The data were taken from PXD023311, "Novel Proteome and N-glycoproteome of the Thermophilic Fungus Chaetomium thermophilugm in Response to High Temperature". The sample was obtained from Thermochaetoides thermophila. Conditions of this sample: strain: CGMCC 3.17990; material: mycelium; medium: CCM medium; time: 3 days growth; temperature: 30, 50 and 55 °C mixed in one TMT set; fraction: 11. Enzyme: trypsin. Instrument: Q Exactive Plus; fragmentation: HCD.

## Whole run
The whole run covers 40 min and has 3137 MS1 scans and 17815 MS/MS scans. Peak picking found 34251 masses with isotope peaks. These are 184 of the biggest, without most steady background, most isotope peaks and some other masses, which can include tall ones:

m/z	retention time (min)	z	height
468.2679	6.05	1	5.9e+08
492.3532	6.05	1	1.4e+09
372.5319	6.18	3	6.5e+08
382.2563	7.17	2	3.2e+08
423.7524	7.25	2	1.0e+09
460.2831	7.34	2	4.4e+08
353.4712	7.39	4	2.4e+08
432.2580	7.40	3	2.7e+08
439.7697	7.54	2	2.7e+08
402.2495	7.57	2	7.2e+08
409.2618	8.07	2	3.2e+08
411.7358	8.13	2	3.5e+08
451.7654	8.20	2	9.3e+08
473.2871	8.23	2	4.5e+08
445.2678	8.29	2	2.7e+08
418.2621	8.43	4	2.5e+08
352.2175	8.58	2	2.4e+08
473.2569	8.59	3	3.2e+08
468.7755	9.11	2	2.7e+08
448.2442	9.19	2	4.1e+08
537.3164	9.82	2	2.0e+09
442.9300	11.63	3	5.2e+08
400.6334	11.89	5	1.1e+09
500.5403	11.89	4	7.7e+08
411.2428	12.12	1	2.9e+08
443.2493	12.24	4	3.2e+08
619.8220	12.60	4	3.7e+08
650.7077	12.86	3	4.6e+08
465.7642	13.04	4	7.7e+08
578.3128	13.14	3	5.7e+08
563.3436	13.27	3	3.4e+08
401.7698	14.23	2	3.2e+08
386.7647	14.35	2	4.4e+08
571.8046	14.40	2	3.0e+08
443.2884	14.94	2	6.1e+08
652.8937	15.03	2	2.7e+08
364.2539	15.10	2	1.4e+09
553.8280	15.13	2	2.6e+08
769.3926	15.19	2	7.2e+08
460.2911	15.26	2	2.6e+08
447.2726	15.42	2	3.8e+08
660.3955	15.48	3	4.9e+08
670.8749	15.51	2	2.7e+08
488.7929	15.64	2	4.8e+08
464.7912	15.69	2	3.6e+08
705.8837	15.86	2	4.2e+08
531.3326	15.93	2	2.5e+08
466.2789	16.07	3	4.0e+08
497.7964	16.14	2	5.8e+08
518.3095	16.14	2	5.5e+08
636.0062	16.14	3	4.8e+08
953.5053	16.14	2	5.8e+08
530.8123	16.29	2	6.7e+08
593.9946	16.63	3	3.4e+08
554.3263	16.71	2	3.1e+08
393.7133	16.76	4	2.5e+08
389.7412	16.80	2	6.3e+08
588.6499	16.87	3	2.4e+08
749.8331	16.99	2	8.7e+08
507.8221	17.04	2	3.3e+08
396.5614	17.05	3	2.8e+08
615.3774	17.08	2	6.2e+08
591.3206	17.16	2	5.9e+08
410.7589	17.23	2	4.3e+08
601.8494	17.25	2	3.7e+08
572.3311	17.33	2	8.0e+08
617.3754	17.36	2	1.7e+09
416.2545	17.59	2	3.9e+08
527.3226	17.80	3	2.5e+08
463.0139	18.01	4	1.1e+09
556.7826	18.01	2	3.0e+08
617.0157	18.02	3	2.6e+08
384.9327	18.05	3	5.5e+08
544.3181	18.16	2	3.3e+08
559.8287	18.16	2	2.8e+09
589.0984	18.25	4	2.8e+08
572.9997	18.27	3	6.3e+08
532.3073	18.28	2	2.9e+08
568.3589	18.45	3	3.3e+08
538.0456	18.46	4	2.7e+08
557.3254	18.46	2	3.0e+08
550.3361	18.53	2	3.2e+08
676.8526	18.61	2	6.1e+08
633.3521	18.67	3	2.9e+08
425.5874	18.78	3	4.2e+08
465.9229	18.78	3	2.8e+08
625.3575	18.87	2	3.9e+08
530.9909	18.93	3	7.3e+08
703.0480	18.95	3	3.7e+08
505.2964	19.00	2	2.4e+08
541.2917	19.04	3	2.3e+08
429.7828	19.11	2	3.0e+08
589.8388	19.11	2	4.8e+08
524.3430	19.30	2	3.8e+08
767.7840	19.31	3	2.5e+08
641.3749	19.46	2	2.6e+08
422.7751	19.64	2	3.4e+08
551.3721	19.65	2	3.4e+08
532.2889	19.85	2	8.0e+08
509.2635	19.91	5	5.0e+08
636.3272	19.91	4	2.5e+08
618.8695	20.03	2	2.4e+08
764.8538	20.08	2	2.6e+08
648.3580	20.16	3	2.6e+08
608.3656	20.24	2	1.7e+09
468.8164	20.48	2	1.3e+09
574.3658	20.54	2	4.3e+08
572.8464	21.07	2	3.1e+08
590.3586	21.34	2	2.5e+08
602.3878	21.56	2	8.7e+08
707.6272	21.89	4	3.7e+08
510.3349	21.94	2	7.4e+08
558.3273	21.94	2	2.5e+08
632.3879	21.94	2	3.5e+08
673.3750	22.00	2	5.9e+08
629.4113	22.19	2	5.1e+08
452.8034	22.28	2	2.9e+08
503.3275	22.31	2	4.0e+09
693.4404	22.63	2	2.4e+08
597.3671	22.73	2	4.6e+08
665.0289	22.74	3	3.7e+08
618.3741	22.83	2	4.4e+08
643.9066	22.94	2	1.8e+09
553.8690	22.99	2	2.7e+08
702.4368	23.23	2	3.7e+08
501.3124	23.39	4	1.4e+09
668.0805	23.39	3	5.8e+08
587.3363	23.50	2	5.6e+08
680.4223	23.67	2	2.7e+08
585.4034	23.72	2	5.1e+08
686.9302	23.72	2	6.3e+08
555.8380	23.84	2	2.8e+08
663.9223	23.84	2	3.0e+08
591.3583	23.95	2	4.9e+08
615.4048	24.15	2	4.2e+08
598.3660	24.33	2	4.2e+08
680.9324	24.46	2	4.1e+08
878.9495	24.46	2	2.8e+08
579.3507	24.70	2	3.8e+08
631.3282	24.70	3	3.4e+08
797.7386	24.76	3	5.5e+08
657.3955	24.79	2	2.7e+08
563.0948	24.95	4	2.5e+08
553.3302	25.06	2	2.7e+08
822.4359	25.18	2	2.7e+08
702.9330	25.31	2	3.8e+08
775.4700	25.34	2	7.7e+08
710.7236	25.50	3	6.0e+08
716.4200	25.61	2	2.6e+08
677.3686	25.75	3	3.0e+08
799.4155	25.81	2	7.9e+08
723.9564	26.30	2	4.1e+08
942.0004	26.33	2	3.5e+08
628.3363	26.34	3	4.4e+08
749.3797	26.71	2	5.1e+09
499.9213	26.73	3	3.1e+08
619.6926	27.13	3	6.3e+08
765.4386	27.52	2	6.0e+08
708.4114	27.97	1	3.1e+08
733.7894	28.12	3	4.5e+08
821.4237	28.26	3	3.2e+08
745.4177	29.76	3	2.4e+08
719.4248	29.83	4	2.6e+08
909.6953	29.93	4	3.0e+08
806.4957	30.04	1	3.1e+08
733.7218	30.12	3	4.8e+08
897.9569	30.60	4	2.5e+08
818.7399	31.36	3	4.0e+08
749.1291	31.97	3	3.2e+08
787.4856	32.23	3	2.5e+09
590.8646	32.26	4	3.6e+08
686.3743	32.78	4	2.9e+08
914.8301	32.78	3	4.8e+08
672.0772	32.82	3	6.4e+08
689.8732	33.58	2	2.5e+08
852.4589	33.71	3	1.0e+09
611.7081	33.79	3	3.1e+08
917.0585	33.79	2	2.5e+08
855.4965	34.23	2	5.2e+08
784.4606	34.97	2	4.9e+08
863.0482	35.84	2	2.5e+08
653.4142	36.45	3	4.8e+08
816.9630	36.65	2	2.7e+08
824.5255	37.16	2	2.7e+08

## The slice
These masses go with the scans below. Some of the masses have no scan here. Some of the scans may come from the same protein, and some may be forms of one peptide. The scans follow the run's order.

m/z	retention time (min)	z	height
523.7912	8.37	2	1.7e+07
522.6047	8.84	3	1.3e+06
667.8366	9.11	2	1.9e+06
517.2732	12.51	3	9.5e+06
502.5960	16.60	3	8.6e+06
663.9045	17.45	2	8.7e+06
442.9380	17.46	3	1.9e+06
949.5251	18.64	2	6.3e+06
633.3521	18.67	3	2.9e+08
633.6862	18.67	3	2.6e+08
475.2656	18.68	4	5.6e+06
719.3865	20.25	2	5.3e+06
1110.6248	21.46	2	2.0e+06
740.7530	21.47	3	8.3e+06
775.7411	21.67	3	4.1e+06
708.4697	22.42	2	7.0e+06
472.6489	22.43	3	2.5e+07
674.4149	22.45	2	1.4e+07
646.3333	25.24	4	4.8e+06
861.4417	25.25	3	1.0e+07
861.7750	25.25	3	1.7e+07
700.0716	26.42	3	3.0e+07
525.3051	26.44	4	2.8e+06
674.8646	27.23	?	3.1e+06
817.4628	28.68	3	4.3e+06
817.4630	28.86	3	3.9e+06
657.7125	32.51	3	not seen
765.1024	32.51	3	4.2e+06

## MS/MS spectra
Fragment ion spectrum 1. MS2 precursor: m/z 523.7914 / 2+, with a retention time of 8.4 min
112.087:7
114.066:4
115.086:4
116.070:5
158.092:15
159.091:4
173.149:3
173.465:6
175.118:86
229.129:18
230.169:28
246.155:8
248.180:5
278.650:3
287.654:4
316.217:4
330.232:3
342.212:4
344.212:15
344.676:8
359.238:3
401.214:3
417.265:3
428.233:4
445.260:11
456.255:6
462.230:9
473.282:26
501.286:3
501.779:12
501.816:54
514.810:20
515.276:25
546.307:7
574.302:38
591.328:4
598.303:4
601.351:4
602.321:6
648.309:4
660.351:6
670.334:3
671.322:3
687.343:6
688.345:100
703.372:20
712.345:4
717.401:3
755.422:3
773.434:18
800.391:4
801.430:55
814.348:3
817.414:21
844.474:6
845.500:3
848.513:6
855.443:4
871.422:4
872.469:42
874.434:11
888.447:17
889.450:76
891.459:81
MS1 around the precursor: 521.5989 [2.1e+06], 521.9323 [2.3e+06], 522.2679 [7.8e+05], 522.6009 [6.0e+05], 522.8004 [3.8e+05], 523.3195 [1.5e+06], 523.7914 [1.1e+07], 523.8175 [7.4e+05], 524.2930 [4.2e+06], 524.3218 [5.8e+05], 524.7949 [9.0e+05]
Possible identities: {"[+229.1629]-NTENLAR": "very strong, 99%"}
From: Nucleoporin NUP170 (NUP170, G0S7B6, Chaetomium thermophilum)
Assigned peaks:
688.345 → b4
175.118 → y1
801.430 → b5
872.469 → b6
574.302 → b3
230.169 → cleaved tag
473.282 → y4
515.276 → parent-NH3^2
703.372 → y6
773.434 → a5
229.129 → y2-NH3
158.092 → y1-NH3
344.212 → b1
445.260 → b2
246.155 → y2
112.087 → immonium R-NH3
546.307 → a3
602.321 → y5
660.351 → a4
456.255 → y4-NH3
844.474 → a6
316.217 → a1
342.212 → y3-NH3
428.233 → b2-NH3
855.443 → b6-NH3
417.265 → a2
670.334 → b4-H2O
671.322 → b4-NH3
359.238 → y3

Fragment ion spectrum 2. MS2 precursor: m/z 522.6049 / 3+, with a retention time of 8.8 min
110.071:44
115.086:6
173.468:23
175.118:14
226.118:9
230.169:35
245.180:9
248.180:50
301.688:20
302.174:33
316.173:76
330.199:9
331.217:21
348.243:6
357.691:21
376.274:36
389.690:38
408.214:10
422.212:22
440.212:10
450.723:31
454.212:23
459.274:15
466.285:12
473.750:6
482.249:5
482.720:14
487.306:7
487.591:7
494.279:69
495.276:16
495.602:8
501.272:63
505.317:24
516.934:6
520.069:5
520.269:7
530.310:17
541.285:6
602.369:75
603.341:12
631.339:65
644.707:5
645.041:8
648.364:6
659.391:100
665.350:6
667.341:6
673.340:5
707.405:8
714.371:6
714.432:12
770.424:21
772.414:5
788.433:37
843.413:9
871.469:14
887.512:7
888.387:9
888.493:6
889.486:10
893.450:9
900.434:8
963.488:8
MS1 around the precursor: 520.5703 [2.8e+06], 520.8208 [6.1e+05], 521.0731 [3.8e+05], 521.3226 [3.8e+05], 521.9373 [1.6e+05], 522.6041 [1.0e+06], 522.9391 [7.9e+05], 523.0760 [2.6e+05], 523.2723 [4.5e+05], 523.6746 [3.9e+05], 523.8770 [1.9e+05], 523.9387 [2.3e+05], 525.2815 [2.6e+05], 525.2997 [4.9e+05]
Possible identities: {"[+229.1629]-TYHM[+15.9949]EGPEK[+229.1629]": "very strong, 99%"}
From: Nucleoporin NUP170 (NUP170, G0S7B6, Chaetomium thermophilum)
Assigned peaks:
659.391 → y4
316.173 → b3^2
602.369 → y3
494.279 → b2
631.339 → b3
501.272 → parent-CH4SO^3
110.071 → immonium H
389.690 → b4^2
788.433 → y5
376.274 → y1
230.169 → cleaved tag
505.317 → y2
454.212 → b5^2
770.424 → y5-H2O
331.217 → b1
301.688 → y3^2
871.469 → y6-CH4SO
482.720 → b6^2
603.341 → a3
466.285 → a2
843.413 → b5-CH4SO
330.199 → y4^2
900.434 → b6-CH4SO
487.306 → y2-H2O
714.371 → b4-CH4SO
516.934 → parent-NH3^3

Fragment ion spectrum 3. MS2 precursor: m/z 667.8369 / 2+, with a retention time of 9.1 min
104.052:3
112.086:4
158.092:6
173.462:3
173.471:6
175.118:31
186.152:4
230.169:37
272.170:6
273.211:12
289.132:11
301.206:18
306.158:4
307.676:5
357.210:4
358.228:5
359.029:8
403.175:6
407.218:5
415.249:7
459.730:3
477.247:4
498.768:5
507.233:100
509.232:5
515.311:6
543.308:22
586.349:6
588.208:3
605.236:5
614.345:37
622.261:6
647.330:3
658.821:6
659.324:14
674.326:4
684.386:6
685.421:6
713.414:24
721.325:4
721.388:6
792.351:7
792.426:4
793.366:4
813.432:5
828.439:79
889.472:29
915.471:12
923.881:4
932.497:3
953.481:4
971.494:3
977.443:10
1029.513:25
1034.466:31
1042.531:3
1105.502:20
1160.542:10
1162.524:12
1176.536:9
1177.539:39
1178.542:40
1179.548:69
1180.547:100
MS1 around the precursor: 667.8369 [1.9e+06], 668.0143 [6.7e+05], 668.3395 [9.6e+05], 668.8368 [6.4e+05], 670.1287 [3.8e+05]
Possible identities: {"[+229.1629]-AGGQAVDSNMR": "very strong, 99%"}
From: Fructose-1,6-bisphosphatase (CTHT_0042460, G0SAJ0, Chaetomium thermophilum)
Assigned peaks:
507.233 → y4
828.439 → b7
614.345 → b5
230.169 → cleaved tag
1034.466 → y10
175.118 → y1
1029.513 → b9
713.414 → b6
543.308 → b4
301.206 → b1
659.324 → parent-NH3^2
915.471 → b8
273.211 → a1
289.132 → y2-NH3
977.443 → y9
415.249 → b3
515.311 → a4
622.261 → y5
685.421 → a6
158.092 → y1-NH3
403.175 → y3-NH3
586.349 → a5
605.236 → y5-NH3
358.228 → b2
306.158 → y2
721.325 → y6
112.086 → immonium R-NH3
104.052 → immonium M

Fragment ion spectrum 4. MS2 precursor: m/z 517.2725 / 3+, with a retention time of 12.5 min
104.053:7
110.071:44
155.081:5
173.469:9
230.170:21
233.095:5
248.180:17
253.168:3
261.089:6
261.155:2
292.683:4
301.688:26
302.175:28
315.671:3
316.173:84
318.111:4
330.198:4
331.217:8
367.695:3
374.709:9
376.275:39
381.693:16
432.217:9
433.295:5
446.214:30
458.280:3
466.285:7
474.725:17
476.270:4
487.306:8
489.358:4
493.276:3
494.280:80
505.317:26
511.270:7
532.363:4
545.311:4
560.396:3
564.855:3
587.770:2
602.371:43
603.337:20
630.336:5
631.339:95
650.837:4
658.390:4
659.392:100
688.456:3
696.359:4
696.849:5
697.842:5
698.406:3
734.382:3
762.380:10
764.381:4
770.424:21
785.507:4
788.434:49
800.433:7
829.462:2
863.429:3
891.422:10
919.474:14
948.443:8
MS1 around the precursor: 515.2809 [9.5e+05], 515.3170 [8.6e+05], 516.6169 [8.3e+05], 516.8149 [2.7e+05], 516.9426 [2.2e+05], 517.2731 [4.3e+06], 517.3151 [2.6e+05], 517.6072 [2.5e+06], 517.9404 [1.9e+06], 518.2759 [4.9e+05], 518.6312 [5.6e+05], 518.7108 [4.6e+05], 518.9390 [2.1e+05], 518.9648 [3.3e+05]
Relative to scan 2, this peptide measures about 16.00 Da lighter. Recurring here: scan 2's b3^2, y1, y2, y3, y3^2, y4, y4^2 and y5. Shifted by that mass, divided by the ion's charge: that scan's b4^2 to 381.693, b5^2 to 446.214, b6^2 to 474.725.
Possible identities: {"[+229.1629]-TYHMEGPEK[+229.1629]": "very strong, 99%"}
From: Nucleoporin NUP170 (NUP170, G0S7B6, Chaetomium thermophilum)
Assigned peaks:
659.392 → y4
631.339 → b3
316.173 → b3^2
494.280 → b2
788.434 → y5
110.071 → immonium H
602.371 → y3
376.275 → y1
446.214 → b5^2
505.317 → y2
301.688 → y3^2
230.170 → cleaved tag
770.424 → y5-H2O
474.725 → b6^2
381.693 → b4^2
919.474 → y6
762.380 → b4
891.422 → b5
331.217 → b1
948.443 → b6
487.306 → y2-H2O
104.053 → immonium M
511.270 → parent-H2O^3
466.285 → a2
261.089 → int ME
233.095 → int ME-CO
155.081 → int GP
292.683 → y3-H2O^2
330.198 → y4^2
476.270 → b2-H2O
318.111 → int MEG
863.429 → a5
734.382 → a4
587.770 → b8^2

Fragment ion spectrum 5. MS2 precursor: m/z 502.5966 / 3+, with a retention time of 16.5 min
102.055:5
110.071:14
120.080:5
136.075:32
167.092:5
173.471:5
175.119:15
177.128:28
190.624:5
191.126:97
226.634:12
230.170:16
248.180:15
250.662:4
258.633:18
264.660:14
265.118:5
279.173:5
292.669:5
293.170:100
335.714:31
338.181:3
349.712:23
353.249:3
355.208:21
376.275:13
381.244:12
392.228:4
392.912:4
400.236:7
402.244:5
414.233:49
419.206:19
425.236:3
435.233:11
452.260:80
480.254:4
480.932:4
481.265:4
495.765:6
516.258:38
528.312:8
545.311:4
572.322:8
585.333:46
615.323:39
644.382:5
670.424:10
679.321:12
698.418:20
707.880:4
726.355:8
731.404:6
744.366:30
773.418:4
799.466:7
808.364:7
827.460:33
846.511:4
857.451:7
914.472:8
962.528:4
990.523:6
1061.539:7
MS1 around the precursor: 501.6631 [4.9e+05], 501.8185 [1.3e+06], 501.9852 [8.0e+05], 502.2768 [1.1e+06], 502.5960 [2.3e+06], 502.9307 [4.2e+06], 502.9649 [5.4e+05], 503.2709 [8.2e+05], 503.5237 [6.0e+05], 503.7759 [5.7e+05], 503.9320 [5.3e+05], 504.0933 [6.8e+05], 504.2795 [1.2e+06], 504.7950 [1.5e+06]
Possible identities: no confident match

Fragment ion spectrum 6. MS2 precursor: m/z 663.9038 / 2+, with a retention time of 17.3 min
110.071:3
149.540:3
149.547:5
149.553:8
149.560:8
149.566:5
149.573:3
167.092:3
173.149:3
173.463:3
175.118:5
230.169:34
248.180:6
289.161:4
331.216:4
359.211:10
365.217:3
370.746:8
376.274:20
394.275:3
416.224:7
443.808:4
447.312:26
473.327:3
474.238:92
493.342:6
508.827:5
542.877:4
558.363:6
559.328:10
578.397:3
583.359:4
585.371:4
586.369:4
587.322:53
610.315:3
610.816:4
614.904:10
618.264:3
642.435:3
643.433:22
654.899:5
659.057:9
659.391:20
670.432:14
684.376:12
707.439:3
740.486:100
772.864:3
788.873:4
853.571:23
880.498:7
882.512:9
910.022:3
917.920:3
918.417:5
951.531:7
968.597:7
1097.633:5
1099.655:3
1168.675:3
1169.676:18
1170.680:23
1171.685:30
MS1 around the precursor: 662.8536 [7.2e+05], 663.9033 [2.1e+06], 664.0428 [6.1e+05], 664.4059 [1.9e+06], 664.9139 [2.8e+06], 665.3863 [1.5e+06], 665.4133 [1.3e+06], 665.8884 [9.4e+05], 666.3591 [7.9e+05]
Possible identities: {"[+229.1629]-EDLPPVAK[+229.1629]": "very strong, 99%"}
From: Nucleoporin NUP170 (NUP170, G0S7B6, Chaetomium thermophilum)
Assigned peaks:
740.486 → y5
474.238 → b2
587.322 → b3
230.169 → cleaved tag
447.312 → y2
853.571 → y6
643.433 → y4
376.274 → y1
684.376 → b4
359.211 → b1
559.328 → a3
370.746 → y5^2
968.597 → y7
880.498 → b6
951.531 → b7
654.899 → parent-H2O^2
331.216 → a1
365.217 → int PPVA

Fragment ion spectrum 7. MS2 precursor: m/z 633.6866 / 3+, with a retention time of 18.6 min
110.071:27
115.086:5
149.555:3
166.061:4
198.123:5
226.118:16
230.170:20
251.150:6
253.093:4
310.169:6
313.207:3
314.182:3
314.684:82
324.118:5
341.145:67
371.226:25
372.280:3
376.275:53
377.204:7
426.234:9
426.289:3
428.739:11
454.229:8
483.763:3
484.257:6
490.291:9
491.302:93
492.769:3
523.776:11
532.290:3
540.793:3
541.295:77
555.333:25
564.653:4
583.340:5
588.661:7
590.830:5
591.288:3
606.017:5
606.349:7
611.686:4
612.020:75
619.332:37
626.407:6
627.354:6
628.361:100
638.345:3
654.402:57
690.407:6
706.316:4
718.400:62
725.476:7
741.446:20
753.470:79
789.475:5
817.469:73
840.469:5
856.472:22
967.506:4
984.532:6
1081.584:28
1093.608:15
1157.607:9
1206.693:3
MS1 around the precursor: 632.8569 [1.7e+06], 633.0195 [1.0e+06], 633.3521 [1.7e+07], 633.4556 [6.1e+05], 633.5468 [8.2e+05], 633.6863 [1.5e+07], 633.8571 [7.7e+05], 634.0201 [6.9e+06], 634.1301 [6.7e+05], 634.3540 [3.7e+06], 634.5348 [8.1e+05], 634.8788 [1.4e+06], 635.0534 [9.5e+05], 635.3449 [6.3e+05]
Possible identities: {"[+229.1629]-M[+15.9949]LEVVPQDIHDK[+229.1629] selected as M+1": "very strong, 99%"}
From: Fructose-1,6-bisphosphatase (CTHT_0042460, G0SAJ0, Chaetomium thermophilum)
Assigned peaks:
628.361 → y3
491.302 → y2
314.684 → y3^2
753.470 → b5-CH4SO
541.295 → y7^2
612.020 → parent-CH4SO^3
817.469 → b5
341.145 → int PQD
718.400 → b4
654.402 → b4-CH4SO
376.275 → y1
619.332 → b3
1081.584 → y7
110.071 → immonium H
371.226 → y4^2
555.333 → b3-CH4SO
856.472 → y5
741.446 → y4
230.170 → cleaved tag
226.118 → int PQ
1093.608 → b8-CH4SO
428.739 → y5^2
1157.607 → b8
490.291 → b2
454.229 → int PQDI
377.204 → b1
984.532 → y6
484.257 → y6-NH3^2
627.354 → parent-H2O^3
690.407 → a4
251.150 → int IH
789.475 → a5
198.123 → int PQ-CO
590.830 → y8^2
706.316 → int PQDIHD
253.093 → int HD
967.506 → y6-NH3
1206.693 → b9-CH4SO
492.769 → y6^2
532.290 → y7-H2O^2
591.288 → int PQDIH
483.763 → y6-H2O^2
426.289 → b2-CH4SO

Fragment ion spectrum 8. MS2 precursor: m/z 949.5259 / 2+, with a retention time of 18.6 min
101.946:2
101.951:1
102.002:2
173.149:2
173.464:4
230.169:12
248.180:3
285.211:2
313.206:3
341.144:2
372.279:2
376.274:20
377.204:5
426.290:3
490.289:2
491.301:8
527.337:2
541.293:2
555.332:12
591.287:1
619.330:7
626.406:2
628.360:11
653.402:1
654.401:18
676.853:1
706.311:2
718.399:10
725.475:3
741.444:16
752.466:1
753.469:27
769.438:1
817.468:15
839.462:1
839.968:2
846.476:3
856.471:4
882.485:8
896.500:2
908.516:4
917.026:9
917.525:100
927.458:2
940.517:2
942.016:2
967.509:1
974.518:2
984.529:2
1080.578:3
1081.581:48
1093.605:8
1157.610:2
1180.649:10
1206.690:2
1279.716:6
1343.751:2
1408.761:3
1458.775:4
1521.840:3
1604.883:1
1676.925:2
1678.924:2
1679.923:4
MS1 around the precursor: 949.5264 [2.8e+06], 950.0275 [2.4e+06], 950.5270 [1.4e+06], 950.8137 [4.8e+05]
Possible identities: {"[+229.1629]-M[+15.9949]LEVVPQDIHDK[+229.1629]": "very strong, 99%"}
From: Fructose-1,6-bisphosphatase (CTHT_0042460, G0SAJ0, Chaetomium thermophilum)
Assigned peaks:
917.525 → parent-CH4SO^2
1081.581 → y7
753.469 → b5-CH4SO
376.274 → y1
654.401 → b4-CH4SO
741.444 → y4
817.468 → b5
555.332 → b3-CH4SO
230.169 → cleaved tag
628.360 → y3
718.399 → b4
1180.649 → y8
491.301 → y2
1093.605 → b8-CH4SO
619.330 → b3
1279.716 → y9
377.204 → b1
1458.775 → b11-CH4SO
856.471 → y5
1408.761 → y10
426.290 → b2-CH4SO
1521.840 → y11
1157.610 → b8
706.311 → int PQDIHD
1206.690 → b9-CH4SO
490.289 → b2
541.293 → y7^2
1343.751 → b10-CH4SO
341.144 → int PQD
984.529 → y6
940.517 → parent-H2O^2
591.287 → int PQDIH
967.509 → y6-NH3

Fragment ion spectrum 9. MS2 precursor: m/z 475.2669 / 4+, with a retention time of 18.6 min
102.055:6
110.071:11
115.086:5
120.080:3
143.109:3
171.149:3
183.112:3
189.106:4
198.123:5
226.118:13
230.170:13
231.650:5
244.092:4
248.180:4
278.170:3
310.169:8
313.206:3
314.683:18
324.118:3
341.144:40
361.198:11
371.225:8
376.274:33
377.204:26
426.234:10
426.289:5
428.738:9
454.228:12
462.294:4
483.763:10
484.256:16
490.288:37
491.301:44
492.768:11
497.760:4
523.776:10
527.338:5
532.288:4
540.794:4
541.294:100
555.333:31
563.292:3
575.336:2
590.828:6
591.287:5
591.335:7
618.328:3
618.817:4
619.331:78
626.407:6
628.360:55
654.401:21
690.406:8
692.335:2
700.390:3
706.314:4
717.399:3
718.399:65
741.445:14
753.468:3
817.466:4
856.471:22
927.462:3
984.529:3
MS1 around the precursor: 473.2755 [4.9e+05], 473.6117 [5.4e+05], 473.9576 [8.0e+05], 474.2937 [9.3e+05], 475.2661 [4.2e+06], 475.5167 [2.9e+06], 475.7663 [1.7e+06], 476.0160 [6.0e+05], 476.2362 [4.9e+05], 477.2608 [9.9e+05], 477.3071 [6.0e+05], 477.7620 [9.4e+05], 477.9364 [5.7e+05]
The same neutral mass as scan 8, at another charge and at about the same time. Shared peaks include scan 8's b5, y1, y2, y3, y4, y5, y6 and y7^2.
Possible identities: {"[+229.1629]-M[+15.9949]LEVVPQDIHDK[+229.1629]": "very strong, 99%"}
From: Fructose-1,6-bisphosphatase (CTHT_0042460, G0SAJ0, Chaetomium thermophilum)
Assigned peaks:
541.294 → y7^2
619.331 → b3
718.399 → b4
628.360 → y3
491.301 → y2
341.144 → int PQD
490.288 → b2
376.274 → y1
555.333 → b3-CH4SO
377.204 → b1
856.471 → y5
654.401 → b4-CH4SO
314.683 → y3^2
484.256 → y6-NH3^2
741.445 → y4
230.170 → cleaved tag
226.118 → int PQ
454.228 → int PQDI
492.768 → y6^2
110.071 → immonium H
361.198 → y7^3
483.763 → y6-H2O^2
428.738 → y5^2
690.406 → a4
371.225 → y4^2
591.335 → a3
102.055 → immonium E
590.828 → y8^2
198.123 → int PQ-CO
591.287 → int PQDIH
426.289 → b2-CH4SO
706.314 → int PQDIHD
244.092 → int QD
462.294 → a2
817.466 → b5
532.288 → y7-H2O^2
984.529 → y6
753.468 → b5-CH4SO
700.390 → b4-H2O

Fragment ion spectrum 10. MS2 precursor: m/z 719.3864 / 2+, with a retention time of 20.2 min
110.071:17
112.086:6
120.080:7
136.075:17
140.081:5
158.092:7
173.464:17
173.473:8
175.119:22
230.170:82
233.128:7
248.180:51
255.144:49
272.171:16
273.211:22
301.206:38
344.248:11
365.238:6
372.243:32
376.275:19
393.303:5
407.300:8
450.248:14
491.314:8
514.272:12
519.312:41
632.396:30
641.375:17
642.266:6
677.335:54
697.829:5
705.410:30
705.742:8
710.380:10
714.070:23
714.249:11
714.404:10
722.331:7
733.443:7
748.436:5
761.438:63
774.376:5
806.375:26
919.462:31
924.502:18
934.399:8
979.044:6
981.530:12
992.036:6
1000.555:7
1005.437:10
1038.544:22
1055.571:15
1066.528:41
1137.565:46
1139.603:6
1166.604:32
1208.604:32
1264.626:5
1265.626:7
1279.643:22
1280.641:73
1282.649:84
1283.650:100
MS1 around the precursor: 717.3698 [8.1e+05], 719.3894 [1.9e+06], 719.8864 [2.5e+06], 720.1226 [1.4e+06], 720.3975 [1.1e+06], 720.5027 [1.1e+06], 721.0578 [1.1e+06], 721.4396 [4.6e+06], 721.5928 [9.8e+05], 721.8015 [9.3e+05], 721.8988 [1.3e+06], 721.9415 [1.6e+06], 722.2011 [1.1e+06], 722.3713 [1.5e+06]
Possible identities: {"[+229.1629]-AAFIEYGGQPR": "very strong, 99%"}
From: Nucleoporin NUP170 (NUP170, G0S7B6, Chaetomium thermophilum)
Assigned peaks:
230.170 → cleaved tag
761.438 → b5
677.335 → y6
255.144 → y2-NH3
1137.565 → y10
519.312 → b3
1066.528 → y9
301.206 → b1
1166.604 → b9
372.243 → b2
919.462 → y8
632.396 → b4
806.375 → y7
1038.544 → b8
175.119 → y1
273.211 → a1
924.502 → b6
136.075 → immonium Y
272.171 → y2
981.530 → b7
514.272 → y5
344.248 → a2
710.380 → parent-H2O^2
491.314 → a3
120.080 → immonium F
158.092 → y1-NH3
733.443 → a5
112.086 → immonium R-NH3

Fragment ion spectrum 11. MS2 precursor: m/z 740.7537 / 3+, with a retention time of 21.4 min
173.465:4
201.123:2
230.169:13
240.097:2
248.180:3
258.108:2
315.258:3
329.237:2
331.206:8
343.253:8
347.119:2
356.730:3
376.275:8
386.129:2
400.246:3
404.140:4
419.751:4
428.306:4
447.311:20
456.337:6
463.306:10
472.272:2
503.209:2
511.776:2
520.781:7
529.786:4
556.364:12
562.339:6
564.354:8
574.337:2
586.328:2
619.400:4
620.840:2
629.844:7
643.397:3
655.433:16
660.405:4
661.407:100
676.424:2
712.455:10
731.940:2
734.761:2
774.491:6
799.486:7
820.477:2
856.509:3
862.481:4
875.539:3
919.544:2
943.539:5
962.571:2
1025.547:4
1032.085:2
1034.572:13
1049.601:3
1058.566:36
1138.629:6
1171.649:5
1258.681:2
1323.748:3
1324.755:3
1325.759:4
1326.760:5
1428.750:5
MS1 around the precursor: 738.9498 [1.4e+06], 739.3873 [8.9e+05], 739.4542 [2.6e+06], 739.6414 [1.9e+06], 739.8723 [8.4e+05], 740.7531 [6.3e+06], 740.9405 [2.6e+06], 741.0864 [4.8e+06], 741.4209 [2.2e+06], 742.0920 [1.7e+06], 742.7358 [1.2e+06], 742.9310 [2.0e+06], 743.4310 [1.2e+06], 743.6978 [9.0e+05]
Possible identities: {"[+229.1629]-VVQVGSGSDISSTIPTSK[+229.1629]": "very strong, 99%"}
From: Nucleoporin NUP170 (NUP170, G0S7B6, Chaetomium thermophilum)
Assigned peaks:
661.407 → y4
1058.566 → b9
655.433 → b4
230.169 → cleaved tag
556.364 → b3
463.306 → y2
712.455 → b5
331.206 → y4^2
376.275 → y1
564.354 → y3
799.486 → b6
774.491 → y5
1428.750 → b13-H2O
1171.649 → b10
943.539 → b8
428.306 → b2
643.397 → y4-H2O
856.509 → b7
1049.601 → y8
875.539 → y6
201.123 → int IS
1258.681 → b11
962.571 → y7
347.119 → int SGSD
329.237 → b1

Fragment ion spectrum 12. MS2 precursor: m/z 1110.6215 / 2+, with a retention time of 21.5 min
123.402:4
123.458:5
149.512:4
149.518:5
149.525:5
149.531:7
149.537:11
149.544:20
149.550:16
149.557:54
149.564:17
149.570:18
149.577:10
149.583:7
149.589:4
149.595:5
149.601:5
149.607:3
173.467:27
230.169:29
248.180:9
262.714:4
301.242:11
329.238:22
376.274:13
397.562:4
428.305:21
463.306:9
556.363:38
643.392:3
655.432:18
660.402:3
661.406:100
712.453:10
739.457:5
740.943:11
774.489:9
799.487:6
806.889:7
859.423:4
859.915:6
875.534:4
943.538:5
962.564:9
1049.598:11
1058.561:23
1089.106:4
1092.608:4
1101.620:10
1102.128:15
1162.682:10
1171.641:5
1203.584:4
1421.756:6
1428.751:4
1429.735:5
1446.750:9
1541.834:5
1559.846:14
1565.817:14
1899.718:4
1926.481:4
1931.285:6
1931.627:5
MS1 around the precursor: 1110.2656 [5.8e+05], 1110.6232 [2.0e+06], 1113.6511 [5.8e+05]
The same neutral mass as scan 11, at another charge and at about the same time. Shared peaks include scan 11's b10, y1, y2, y4, y5, y6, y7 and y8.
Possible identities: {"[+229.1629]-VVQVGSGSDISSTIPTSK[+229.1629]": "very strong, 99%"}
From: Nucleoporin NUP170 (NUP170, G0S7B6, Chaetomium thermophilum)
Assigned peaks:
661.406 → y4
556.363 → b3
230.169 → cleaved tag
1058.561 → b9
329.238 → b1
428.305 → b2
655.432 → b4
1102.128 → parent-H2O^2 M+1
1559.846 → b14
1565.817 → y14
376.274 → y1
301.242 → a1
1049.598 → y8
712.453 → b5
1101.620 → parent-H2O^2
1162.682 → y9
774.489 → y5
1446.750 → b13
962.564 → y7
463.306 → y2
799.487 → b6
1421.756 → y12
1541.834 → b14-H2O
1171.641 → b10
1429.735 → b13-NH3
943.538 → b8
1428.751 → b13-H2O
875.534 → y6
643.392 → y4-H2O

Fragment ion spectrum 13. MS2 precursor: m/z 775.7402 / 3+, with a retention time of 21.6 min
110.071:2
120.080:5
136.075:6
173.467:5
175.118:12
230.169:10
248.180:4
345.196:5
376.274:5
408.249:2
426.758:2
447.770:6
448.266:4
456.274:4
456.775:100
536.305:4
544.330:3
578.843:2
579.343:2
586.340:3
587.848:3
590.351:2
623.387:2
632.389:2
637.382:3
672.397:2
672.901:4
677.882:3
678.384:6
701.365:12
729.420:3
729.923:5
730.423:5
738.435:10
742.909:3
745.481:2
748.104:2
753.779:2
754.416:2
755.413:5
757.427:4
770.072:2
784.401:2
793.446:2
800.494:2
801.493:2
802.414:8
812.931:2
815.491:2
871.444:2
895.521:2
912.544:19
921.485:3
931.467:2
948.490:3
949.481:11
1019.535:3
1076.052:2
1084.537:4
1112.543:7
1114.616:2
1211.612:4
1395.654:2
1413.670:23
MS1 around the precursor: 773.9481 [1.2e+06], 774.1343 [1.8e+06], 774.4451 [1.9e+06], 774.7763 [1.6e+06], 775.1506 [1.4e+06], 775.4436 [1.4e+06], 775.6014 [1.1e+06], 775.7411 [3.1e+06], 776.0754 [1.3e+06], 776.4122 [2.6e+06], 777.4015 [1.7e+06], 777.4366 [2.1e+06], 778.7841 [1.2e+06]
Possible identities: {"[+229.1629]-DLQDTFYVSDPPK[+229.1629]ADR": "very strong, 99%"}
From: Phenylalanine--tRNA ligase alpha subunit (CTHT_0027130, G0S6W7, Chaetomium thermophilum)
Assigned peaks:
456.775 → y6^2
1413.670 → b10
912.544 → y6
701.365 → b4
175.118 → y1
949.481 → b6
738.435 → int PPK[+229.1629]AD
230.169 → cleaved tag
802.414 → b5
1112.543 → b7
136.075 → immonium Y
447.770 → y6-H2O^2
345.196 → b1
120.080 → immonium F
448.266 → y6-NH3^2
1211.612 → b8
586.340 → b3
921.485 → a6
544.330 → int K[+229.1629]AD
895.521 → y6-NH3
408.249 → y5^2
784.401 → b5-H2O
770.072 → parent-NH3^3
931.467 → b6-H2O
815.491 → y5
812.931 → y12^2
1076.052 → b15^2
1395.654 → b10-H2O

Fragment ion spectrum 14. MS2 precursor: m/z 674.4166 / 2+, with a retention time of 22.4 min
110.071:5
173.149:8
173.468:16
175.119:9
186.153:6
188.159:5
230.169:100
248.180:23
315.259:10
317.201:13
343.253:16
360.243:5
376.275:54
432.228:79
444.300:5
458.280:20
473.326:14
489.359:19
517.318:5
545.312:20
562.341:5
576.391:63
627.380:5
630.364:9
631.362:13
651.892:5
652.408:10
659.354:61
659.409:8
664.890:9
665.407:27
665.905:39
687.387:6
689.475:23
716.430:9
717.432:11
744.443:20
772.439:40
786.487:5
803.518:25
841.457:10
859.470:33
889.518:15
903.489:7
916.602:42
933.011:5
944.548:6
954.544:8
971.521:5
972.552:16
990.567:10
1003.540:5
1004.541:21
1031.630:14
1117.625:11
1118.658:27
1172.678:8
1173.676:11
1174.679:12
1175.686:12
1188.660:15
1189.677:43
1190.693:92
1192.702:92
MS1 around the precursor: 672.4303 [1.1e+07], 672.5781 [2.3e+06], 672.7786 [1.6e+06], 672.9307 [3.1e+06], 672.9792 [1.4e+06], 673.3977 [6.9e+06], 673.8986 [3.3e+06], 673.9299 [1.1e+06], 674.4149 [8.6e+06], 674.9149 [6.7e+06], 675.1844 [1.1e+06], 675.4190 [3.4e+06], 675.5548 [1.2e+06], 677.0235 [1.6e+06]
Possible identities: {"[+229.1629]-SDLNISLK[+229.1629]": "very strong, 99%"}
From: Nucleoporin NUP170 (NUP170, G0S7B6, Chaetomium thermophilum)
Assigned peaks:
230.169 → cleaved tag
432.228 → b2
576.391 → y3
659.354 → b4
376.275 → y1
916.602 → y6
772.439 → b5
665.905 → parent-NH3^2
859.470 → b6
665.407 → parent-H2O^2
803.518 → y5
689.475 → y4
744.443 → a5
545.312 → b3
489.359 → y2
972.552 → b7
1031.630 → y7
631.362 → a4
317.201 → b1
841.457 → b6-H2O
954.544 → b7-H2O
786.487 → y5-NH3
517.318 → a3

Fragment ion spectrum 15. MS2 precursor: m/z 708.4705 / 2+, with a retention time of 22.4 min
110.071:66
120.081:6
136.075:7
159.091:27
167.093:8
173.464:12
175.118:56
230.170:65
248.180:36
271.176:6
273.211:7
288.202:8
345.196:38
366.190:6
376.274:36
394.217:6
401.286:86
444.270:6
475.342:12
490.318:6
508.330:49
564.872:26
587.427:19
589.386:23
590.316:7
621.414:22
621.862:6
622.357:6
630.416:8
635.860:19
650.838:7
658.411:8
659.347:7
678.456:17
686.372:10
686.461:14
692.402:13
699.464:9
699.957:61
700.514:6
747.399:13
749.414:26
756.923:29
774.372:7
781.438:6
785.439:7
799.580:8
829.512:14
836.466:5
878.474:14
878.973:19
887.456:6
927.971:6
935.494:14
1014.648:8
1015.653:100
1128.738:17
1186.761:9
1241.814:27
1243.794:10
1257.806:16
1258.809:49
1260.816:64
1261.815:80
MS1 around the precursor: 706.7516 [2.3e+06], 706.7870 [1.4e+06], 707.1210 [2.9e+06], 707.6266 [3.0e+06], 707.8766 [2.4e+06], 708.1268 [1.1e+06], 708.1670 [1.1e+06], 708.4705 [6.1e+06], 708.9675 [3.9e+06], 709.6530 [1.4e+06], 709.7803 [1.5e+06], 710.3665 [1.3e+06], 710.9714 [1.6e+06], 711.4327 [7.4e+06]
Possible identities: {"[+229.1629]-K[+229.1629]LVTDILR": "very strong, 99%"}
From: Uncharacterized protein (CTHT_0069900, G0SHG1, Chaetomium thermophilum)
Assigned peaks:
1015.653 → b5
401.286 → y3
230.170 → cleaved tag
699.957 → parent-NH3^2
175.118 → y1
508.330 → b5^2
1241.814 → b7
564.872 → b6^2
621.414 → b7^2
587.427 → b1
1128.738 → b6
829.512 → y7
699.464 → parent-H2O^2
288.202 → y2
799.580 → b3
271.176 → y2-NH3
700.514 → b2

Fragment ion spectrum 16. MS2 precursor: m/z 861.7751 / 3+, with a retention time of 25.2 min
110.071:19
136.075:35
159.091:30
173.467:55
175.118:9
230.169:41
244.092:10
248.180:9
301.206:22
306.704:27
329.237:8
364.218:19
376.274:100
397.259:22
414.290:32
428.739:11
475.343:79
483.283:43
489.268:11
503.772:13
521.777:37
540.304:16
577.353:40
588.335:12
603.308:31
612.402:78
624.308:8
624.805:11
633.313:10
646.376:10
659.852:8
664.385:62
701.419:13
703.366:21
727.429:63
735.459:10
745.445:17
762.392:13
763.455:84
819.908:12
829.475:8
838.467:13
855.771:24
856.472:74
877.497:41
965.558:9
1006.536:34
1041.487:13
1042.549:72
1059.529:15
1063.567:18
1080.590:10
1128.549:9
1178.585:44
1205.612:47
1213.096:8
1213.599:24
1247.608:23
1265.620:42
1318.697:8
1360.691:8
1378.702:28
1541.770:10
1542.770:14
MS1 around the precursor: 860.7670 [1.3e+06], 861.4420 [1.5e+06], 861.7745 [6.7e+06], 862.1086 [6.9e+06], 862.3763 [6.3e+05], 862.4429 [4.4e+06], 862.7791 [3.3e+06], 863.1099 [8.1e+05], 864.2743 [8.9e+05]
Possible identities: {"[+229.1629]-AIYSVNEGN[+0.9840]SLYWEDHVK[+229.1629]": "very strong, 99%"}
From: Fructose-1,6-bisphosphatase (CTHT_0042460, G0SAJ0, Chaetomium thermophilum)
Assigned peaks:
376.274 → y1
763.455 → b5
475.343 → y2
612.402 → y3
856.472 → y5
1042.549 → y6
727.429 → y4
664.385 → b4
1205.612 → y7
1178.585 → b9
1265.620 → b10
230.169 → cleaved tag
877.497 → b6
577.353 → b3
521.777 → y6^2
136.075 → immonium Y
1006.536 → b7
414.290 → b2
603.308 → y7^2
159.091 → immonium W
1378.702 → b11
306.704 → y3^2
855.771 → parent-H2O^3
1247.608 → b10-H2O
301.206 → b1
703.366 → y9^2
364.218 → y4^2
110.071 → immonium H
1063.567 → b8
745.445 → b5-H2O
1542.770 → b12 M+1
838.467 → y5-H2O
428.739 → y5^2
1541.770 → b12
244.092 → int NE
646.376 → b4-H2O
735.459 → a5
1360.691 → b11-H2O
659.852 → y8^2
1318.697 → y8

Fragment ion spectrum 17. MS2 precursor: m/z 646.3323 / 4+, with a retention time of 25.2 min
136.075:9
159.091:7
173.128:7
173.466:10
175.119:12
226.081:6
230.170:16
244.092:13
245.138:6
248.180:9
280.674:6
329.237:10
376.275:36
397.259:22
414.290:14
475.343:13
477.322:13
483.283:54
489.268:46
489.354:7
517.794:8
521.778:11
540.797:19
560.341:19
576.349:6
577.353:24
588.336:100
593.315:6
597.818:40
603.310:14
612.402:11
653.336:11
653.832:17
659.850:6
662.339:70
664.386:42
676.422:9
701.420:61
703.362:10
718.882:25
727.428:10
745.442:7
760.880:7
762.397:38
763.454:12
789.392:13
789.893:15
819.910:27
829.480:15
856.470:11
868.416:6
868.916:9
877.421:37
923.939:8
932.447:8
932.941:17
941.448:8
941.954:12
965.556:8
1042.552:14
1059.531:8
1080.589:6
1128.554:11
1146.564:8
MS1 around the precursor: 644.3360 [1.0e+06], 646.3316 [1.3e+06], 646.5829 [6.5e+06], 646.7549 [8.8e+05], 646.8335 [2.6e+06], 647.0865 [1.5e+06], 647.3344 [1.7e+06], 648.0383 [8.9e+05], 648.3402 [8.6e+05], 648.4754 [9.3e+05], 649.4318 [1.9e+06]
Relative to scan 16, the neutral mass is about 1.00 Da lighter. Shared peaks include that scan's y3, y4, y5, y6, y6^2, y7^2, y8^2 and y9^2.
Possible identities: {"[+229.1629]-AIYSVNEGNSLYWEDHVK[+229.1629]": "strong, 90%"}
From: Fructose-1,6-bisphosphatase (CTHT_0042460, G0SAJ0, Chaetomium thermophilum)
Assigned peaks:
664.386 → b4
376.275 → y1
577.353 → b3
230.170 → cleaved tag
414.290 → b2
1042.552 → y6
603.310 → y7^2
475.343 → y2
763.454 → b5
856.470 → y5
521.778 → y6^2
612.402 → y3
703.362 → y9^2
727.428 → y4
136.075 → immonium Y
159.091 → immonium W
745.442 → b5-H2O
659.850 → y8^2

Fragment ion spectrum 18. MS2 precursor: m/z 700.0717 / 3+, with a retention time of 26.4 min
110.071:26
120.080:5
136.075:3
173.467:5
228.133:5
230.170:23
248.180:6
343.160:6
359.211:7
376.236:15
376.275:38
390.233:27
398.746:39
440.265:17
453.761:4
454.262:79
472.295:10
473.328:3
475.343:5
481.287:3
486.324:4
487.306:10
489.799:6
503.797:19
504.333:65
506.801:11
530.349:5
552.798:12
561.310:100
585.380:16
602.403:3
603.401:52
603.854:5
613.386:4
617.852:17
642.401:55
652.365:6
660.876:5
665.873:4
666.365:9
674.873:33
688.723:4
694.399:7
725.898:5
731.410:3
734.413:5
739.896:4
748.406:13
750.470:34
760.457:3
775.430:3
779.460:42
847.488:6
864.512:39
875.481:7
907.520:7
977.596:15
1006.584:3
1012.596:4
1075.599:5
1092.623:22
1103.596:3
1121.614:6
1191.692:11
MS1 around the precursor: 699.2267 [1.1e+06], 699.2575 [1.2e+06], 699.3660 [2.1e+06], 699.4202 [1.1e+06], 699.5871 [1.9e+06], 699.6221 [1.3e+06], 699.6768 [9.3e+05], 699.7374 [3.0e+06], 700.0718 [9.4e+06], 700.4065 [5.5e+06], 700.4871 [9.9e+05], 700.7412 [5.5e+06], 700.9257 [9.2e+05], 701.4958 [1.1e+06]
Possible identities: {"[+229.1629]-ELLGHQVDLNFVQK[+229.1629]": "very strong, 99%"}
From: Phenylalanine--tRNA ligase alpha subunit (CTHT_0027130, G0S6W7, Chaetomium thermophilum)
Assigned peaks:
561.310 → b8^2
454.262 → b6^2
504.333 → y2
642.401 → b4
603.401 → y3
779.460 → b5
864.512 → y5
376.275 → y1
750.470 → y4
674.873 → b10^2
390.233 → b5^2
110.071 → immonium H
230.170 → cleaved tag
1092.623 → y7
503.797 → b7^2
617.852 → b9^2
585.380 → b3
977.596 → y6
748.406 → b11^2
552.798 → b8-NH3^2
1191.692 → y8
487.306 → y2-NH3
472.295 → b2
666.365 → b10-NH3^2
694.399 → parent-NH3^3
907.520 → b6
359.211 → b1
343.160 → int QVD
847.488 → y5-NH3
1121.614 → b8
120.080 → immonium F
228.133 → int QV
1075.599 → y7-NH3
486.324 → y2-H2O
739.896 → b11-NH3^2
665.873 → b10-H2O^2
1103.596 → b8-H2O
1006.584 → b7

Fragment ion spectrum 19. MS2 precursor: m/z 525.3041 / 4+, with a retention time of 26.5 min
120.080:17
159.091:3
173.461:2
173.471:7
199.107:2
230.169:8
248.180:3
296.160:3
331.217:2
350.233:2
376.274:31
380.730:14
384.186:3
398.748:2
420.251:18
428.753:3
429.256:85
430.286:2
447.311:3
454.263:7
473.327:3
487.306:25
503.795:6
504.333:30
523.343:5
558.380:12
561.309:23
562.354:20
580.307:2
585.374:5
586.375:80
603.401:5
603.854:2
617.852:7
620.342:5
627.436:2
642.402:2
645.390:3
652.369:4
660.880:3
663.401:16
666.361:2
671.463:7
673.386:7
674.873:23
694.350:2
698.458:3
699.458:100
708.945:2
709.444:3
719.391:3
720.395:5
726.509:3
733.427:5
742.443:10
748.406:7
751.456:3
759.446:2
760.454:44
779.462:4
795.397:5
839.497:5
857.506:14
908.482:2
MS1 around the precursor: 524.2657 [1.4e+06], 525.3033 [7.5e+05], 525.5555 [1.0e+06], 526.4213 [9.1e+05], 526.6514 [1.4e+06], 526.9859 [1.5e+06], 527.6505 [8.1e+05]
The same neutral mass as scan 18, in a different charge state and at about the same time. Recurring here: that scan's b7^2, b8^2, b9^2, b10^2, b11^2, y1, y2 and y3.
Possible identities: {"[+229.1629]-ELLGHQVDLNFVQK[+229.1629]": "very strong, 99%"}
From: Phenylalanine--tRNA ligase alpha subunit (CTHT_0027130, G0S6W7, Chaetomium thermophilum)
Assigned peaks:
586.375 → y3-NH3
376.274 → y1
504.333 → y2
487.306 → y2-NH3
561.309 → b8^2
674.873 → b10^2
120.080 → immonium F
230.169 → cleaved tag
454.263 → b6^2
617.852 → b9^2
748.406 → b11^2
503.795 → b7^2
585.374 → b3
720.395 → y10-NH3^2
603.401 → y3
779.462 → b5
666.361 → b10-NH3^2
642.402 → b4
331.217 → a1

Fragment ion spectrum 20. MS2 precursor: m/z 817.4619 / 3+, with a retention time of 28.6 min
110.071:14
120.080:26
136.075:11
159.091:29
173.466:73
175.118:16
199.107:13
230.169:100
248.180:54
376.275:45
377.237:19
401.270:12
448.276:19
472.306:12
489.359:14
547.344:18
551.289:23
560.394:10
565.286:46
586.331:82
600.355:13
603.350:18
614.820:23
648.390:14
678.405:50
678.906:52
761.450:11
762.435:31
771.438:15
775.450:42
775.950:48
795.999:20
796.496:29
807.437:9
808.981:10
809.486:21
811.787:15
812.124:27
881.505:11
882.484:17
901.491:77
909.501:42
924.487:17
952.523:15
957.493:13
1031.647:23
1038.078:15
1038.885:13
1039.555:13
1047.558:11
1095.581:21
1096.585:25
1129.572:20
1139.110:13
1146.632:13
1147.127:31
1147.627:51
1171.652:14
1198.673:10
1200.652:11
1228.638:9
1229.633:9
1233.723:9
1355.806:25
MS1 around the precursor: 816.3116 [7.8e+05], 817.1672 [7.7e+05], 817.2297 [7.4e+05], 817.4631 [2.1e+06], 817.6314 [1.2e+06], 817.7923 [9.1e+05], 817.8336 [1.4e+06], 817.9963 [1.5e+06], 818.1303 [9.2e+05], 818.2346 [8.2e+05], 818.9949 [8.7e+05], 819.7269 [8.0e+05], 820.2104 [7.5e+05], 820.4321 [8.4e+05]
Possible identities: {"[+229.1629]-FAVTNFWPK[+229.1629]PENANK[+229.1629]": "very strong, 99%"}
From: Mitochondrial cytochrome c oxidase assembly factor (CTHT_0027100, G0S6W4, Chaetomium thermophilum)
Assigned peaks:
230.169 → cleaved tag
901.491 → y6
678.906 → y8^2 M+1
678.405 → y8^2
775.950 → b9^2 M+1
376.275 → y1
909.501 → b6
775.450 → b9^2
762.435 → b5
159.091 → immonium W
812.124 → parent-NH3^3 M+1
120.080 → immonium F
1096.585 → b7 M+1
1355.806 → y8
1095.581 → b7
377.237 → b1
448.276 → b2
547.344 → b3
952.523 → y12^2
771.438 → y9^2
811.787 → parent-NH3^3
648.390 → b4
472.306 → y2-H2O
881.505 → a6

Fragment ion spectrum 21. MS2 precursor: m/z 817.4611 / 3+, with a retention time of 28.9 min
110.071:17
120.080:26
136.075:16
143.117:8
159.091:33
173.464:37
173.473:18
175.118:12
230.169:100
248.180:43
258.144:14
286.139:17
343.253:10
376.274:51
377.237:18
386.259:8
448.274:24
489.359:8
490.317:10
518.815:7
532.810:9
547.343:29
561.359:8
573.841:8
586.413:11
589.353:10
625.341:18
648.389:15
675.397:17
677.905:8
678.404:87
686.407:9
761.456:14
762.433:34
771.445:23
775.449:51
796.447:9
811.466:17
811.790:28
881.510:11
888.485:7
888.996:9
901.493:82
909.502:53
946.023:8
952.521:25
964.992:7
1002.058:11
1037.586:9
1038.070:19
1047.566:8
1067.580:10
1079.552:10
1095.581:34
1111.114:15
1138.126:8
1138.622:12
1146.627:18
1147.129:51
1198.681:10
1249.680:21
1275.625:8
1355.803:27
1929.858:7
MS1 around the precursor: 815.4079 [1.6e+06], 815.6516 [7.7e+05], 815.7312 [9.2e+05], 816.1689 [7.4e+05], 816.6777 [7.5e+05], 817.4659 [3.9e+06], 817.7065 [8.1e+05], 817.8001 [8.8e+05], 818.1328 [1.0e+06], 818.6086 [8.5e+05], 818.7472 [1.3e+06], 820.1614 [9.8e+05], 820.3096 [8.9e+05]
Same precursor as scan 20 and at about the same time. Shared peaks include that scan's b7, b9^2, y1, y6, y8, y8^2, y9^2 and y12^2.
Possible identities: {"[+229.1629]-FAVTNFWPK[+229.1629]PENANK[+229.1629]": "very strong, 99%"}
From: Mitochondrial cytochrome c oxidase assembly factor (CTHT_0027100, G0S6W4, Chaetomium thermophilum)
Assigned peaks:
230.169 → cleaved tag
678.404 → y8^2
901.493 → y6
909.502 → b6
376.274 → y1
775.449 → b9^2
762.433 → b5
1095.581 → b7
159.091 → immonium W
547.343 → b3
811.790 → parent-NH3^3
1355.803 → y8
120.080 → immonium F
952.521 → y12^2
448.274 → b2
771.445 → y9^2
377.237 → b1
675.397 → y4
811.466 → parent-H2O^3
648.389 → b4
1002.058 → y13^2
881.510 → a6
1067.580 → a7
490.317 → y2
561.359 → y3

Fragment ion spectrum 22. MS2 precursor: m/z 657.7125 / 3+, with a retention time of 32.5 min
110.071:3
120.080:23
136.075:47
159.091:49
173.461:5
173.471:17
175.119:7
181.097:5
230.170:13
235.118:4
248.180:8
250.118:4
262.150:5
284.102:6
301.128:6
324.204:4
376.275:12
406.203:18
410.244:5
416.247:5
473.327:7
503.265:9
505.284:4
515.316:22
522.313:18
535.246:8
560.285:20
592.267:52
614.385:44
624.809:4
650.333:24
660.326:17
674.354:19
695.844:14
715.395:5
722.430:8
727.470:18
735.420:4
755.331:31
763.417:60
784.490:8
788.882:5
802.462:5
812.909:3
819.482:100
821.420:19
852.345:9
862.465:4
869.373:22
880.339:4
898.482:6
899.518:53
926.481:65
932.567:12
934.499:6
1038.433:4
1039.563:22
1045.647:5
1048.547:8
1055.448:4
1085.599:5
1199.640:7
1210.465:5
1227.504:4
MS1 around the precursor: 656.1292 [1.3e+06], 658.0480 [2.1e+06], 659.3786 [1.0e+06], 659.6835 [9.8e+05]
Possible identities: {"[+229.1629]-ASDFLYIIPTVPHLR": "very strong, 99%"}
From: NAD-independent histone deacetylase-like protein (CTHT_0024130, G0S5A6, Chaetomium thermophilum)
Assigned peaks:
819.482 → y7
926.481 → b6
763.417 → b5
136.075 → immonium Y
650.333 → b4
120.080 → immonium F
1039.563 → b7
522.313 → y4
230.170 → cleaved tag
932.567 → y8
503.265 → b3
722.430 → y6
175.119 → y1
898.482 → a6
802.462 → y7-NH3
1045.647 → y9
410.244 → y7^2
235.118 → int PH
505.284 → y4-NH3
735.420 → a5
110.071 → immonium H

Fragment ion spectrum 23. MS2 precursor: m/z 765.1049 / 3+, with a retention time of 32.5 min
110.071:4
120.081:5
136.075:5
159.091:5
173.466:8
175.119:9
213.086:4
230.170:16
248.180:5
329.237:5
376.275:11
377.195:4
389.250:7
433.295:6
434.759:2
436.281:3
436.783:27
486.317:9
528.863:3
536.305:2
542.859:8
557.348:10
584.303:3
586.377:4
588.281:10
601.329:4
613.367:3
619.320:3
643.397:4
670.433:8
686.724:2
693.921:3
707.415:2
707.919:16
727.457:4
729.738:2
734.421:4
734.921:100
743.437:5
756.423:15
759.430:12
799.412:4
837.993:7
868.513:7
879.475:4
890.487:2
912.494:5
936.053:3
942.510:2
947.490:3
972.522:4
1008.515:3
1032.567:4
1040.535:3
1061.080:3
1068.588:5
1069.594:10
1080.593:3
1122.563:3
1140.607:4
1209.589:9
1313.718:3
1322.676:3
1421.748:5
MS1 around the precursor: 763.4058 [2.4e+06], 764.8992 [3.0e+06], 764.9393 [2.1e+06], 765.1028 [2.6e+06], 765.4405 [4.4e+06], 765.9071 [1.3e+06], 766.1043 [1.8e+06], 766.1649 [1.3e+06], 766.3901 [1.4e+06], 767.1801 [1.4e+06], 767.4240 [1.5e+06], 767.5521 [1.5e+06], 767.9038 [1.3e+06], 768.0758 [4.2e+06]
Possible identities: {"[+229.1629]-K[+229.1629]LD[+57.0215]VISNELFIEAMR": "moderate, 75%", "anything else": "very weak, 25%"}
From: Fructose-1,6-bisphosphatase (CTHT_0042460, G0SAJ0, Chaetomium thermophilum), if the peptide is right
Assigned peaks:
436.783 → b3^2
707.919 → b8^2
230.170 → cleaved tag
759.430 → parent-NH3^3
486.317 → b4^2
1209.589 → y10
175.119 → y1
542.859 → b5^2
837.993 → b10^2
120.081 → immonium F
1421.748 → y12
879.475 → y7
643.397 → b7^2
586.377 → b6^2
377.195 → y3
1322.676 → y11
1122.563 → y9
1008.515 → y8
619.320 → y5

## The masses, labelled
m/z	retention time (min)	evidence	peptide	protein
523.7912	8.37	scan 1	[+229.1629]-NTENLAR	NUP170
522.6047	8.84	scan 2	[+229.1629]-TYHM[+15.9949]EGPEK[+229.1629]	NUP170
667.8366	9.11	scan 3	[+229.1629]-AGGQAVDSNMR	Fructose-1,6-bisphosphatase (G0SAJ0)
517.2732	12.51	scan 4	[+229.1629]-TYHMEGPEK[+229.1629]	NUP170
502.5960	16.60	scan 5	not assigned	-
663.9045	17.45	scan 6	[+229.1629]-EDLPPVAK[+229.1629]	NUP170
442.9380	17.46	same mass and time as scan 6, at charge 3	[+229.1629]-EDLPPVAK[+229.1629]	NUP170
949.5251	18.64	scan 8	[+229.1629]-M[+15.9949]LEVVPQDIHDK[+229.1629]	Fructose-1,6-bisphosphatase (G0SAJ0)
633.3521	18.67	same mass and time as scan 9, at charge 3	[+229.1629]-M[+15.9949]LEVVPQDIHDK[+229.1629]	Fructose-1,6-bisphosphatase (G0SAJ0)
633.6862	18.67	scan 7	[+229.1629]-M[+15.9949]LEVVPQDIHDK[+229.1629] selected as M+1	Fructose-1,6-bisphosphatase (G0SAJ0)
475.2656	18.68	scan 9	[+229.1629]-M[+15.9949]LEVVPQDIHDK[+229.1629]	Fructose-1,6-bisphosphatase (G0SAJ0)
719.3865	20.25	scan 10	[+229.1629]-AAFIEYGGQPR	NUP170
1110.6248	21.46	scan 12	[+229.1629]-VVQVGSGSDISSTIPTSK[+229.1629]	NUP170
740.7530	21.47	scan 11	[+229.1629]-VVQVGSGSDISSTIPTSK[+229.1629]	NUP170
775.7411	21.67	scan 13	[+229.1629]-DLQDTFYVSDPPK[+229.1629]ADR	Phenylalanine--tRNA ligase alpha subunit (G0S6W7)
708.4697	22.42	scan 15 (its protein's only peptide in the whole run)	[+229.1629]-K[+229.1629]LVTDILR	Uncharacterized protein (G0SHG1) (rests on one peptide)
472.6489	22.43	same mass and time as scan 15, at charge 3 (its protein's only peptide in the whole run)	[+229.1629]-K[+229.1629]LVTDILR	Uncharacterized protein (G0SHG1) (rests on one peptide)
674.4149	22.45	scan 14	[+229.1629]-SDLNISLK[+229.1629]	NUP170
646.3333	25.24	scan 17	[+229.1629]-AIYSVNEGNSLYWEDHVK[+229.1629]	Fructose-1,6-bisphosphatase (G0SAJ0)
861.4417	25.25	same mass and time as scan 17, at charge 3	[+229.1629]-AIYSVNEGNSLYWEDHVK[+229.1629]	Fructose-1,6-bisphosphatase (G0SAJ0)
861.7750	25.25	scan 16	[+229.1629]-AIYSVNEGN[+0.9840]SLYWEDHVK[+229.1629]	Fructose-1,6-bisphosphatase (G0SAJ0)
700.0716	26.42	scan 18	[+229.1629]-ELLGHQVDLNFVQK[+229.1629]	Phenylalanine--tRNA ligase alpha subunit (G0S6W7)
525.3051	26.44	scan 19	[+229.1629]-ELLGHQVDLNFVQK[+229.1629]	Phenylalanine--tRNA ligase alpha subunit (G0S6W7)
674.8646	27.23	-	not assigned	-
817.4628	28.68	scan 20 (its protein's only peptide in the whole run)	[+229.1629]-FAVTNFWPK[+229.1629]PENANK[+229.1629]	Mitochondrial cytochrome c oxidase assembly factor (G0S6W4) (rests on one peptide)
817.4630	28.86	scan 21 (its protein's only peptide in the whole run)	[+229.1629]-FAVTNFWPK[+229.1629]PENANK[+229.1629]	Mitochondrial cytochrome c oxidase assembly factor (G0S6W4) (rests on one peptide)
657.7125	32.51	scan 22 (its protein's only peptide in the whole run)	[+229.1629]-ASDFLYIIPTVPHLR	NAD-independent histone deacetylase-like protein (G0S5A6) (rests on one peptide)
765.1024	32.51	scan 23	[+229.1629]-K[+229.1629]LD[+57.0215]VISNELFIEAMR (uncertain)	Fructose-1,6-bisphosphatase (G0SAJ0), if the peptide is right

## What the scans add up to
- Scans 1, 2, 4, 6, 10, 11, 12 and 14: 6 peptides of Nucleoporin NUP170 (NUP170, G0S7B6, Chaetomium thermophilum). These scans cover residues 73-80, 338-346, 636-653, 692-709 and 1069-1076 of its 1416 residues.
- Scans 3, 7, 8, 9, 16 and 17: 3 peptides of Fructose-1,6-bisphosphatase (CTHT_0042460, G0SAJ0, Chaetomium thermophilum). These scans cover residues 218-235, 303-313 and 315-326 of its 354 residues. Scan 23 may belong here too.
- Scans 13, 18 and 19: 2 peptides of Phenylalanine--tRNA ligase alpha subunit (CTHT_0027130, G0S6W7, Chaetomium thermophilum). These scans cover residues 252-267 and 470-483 of its 492 residues.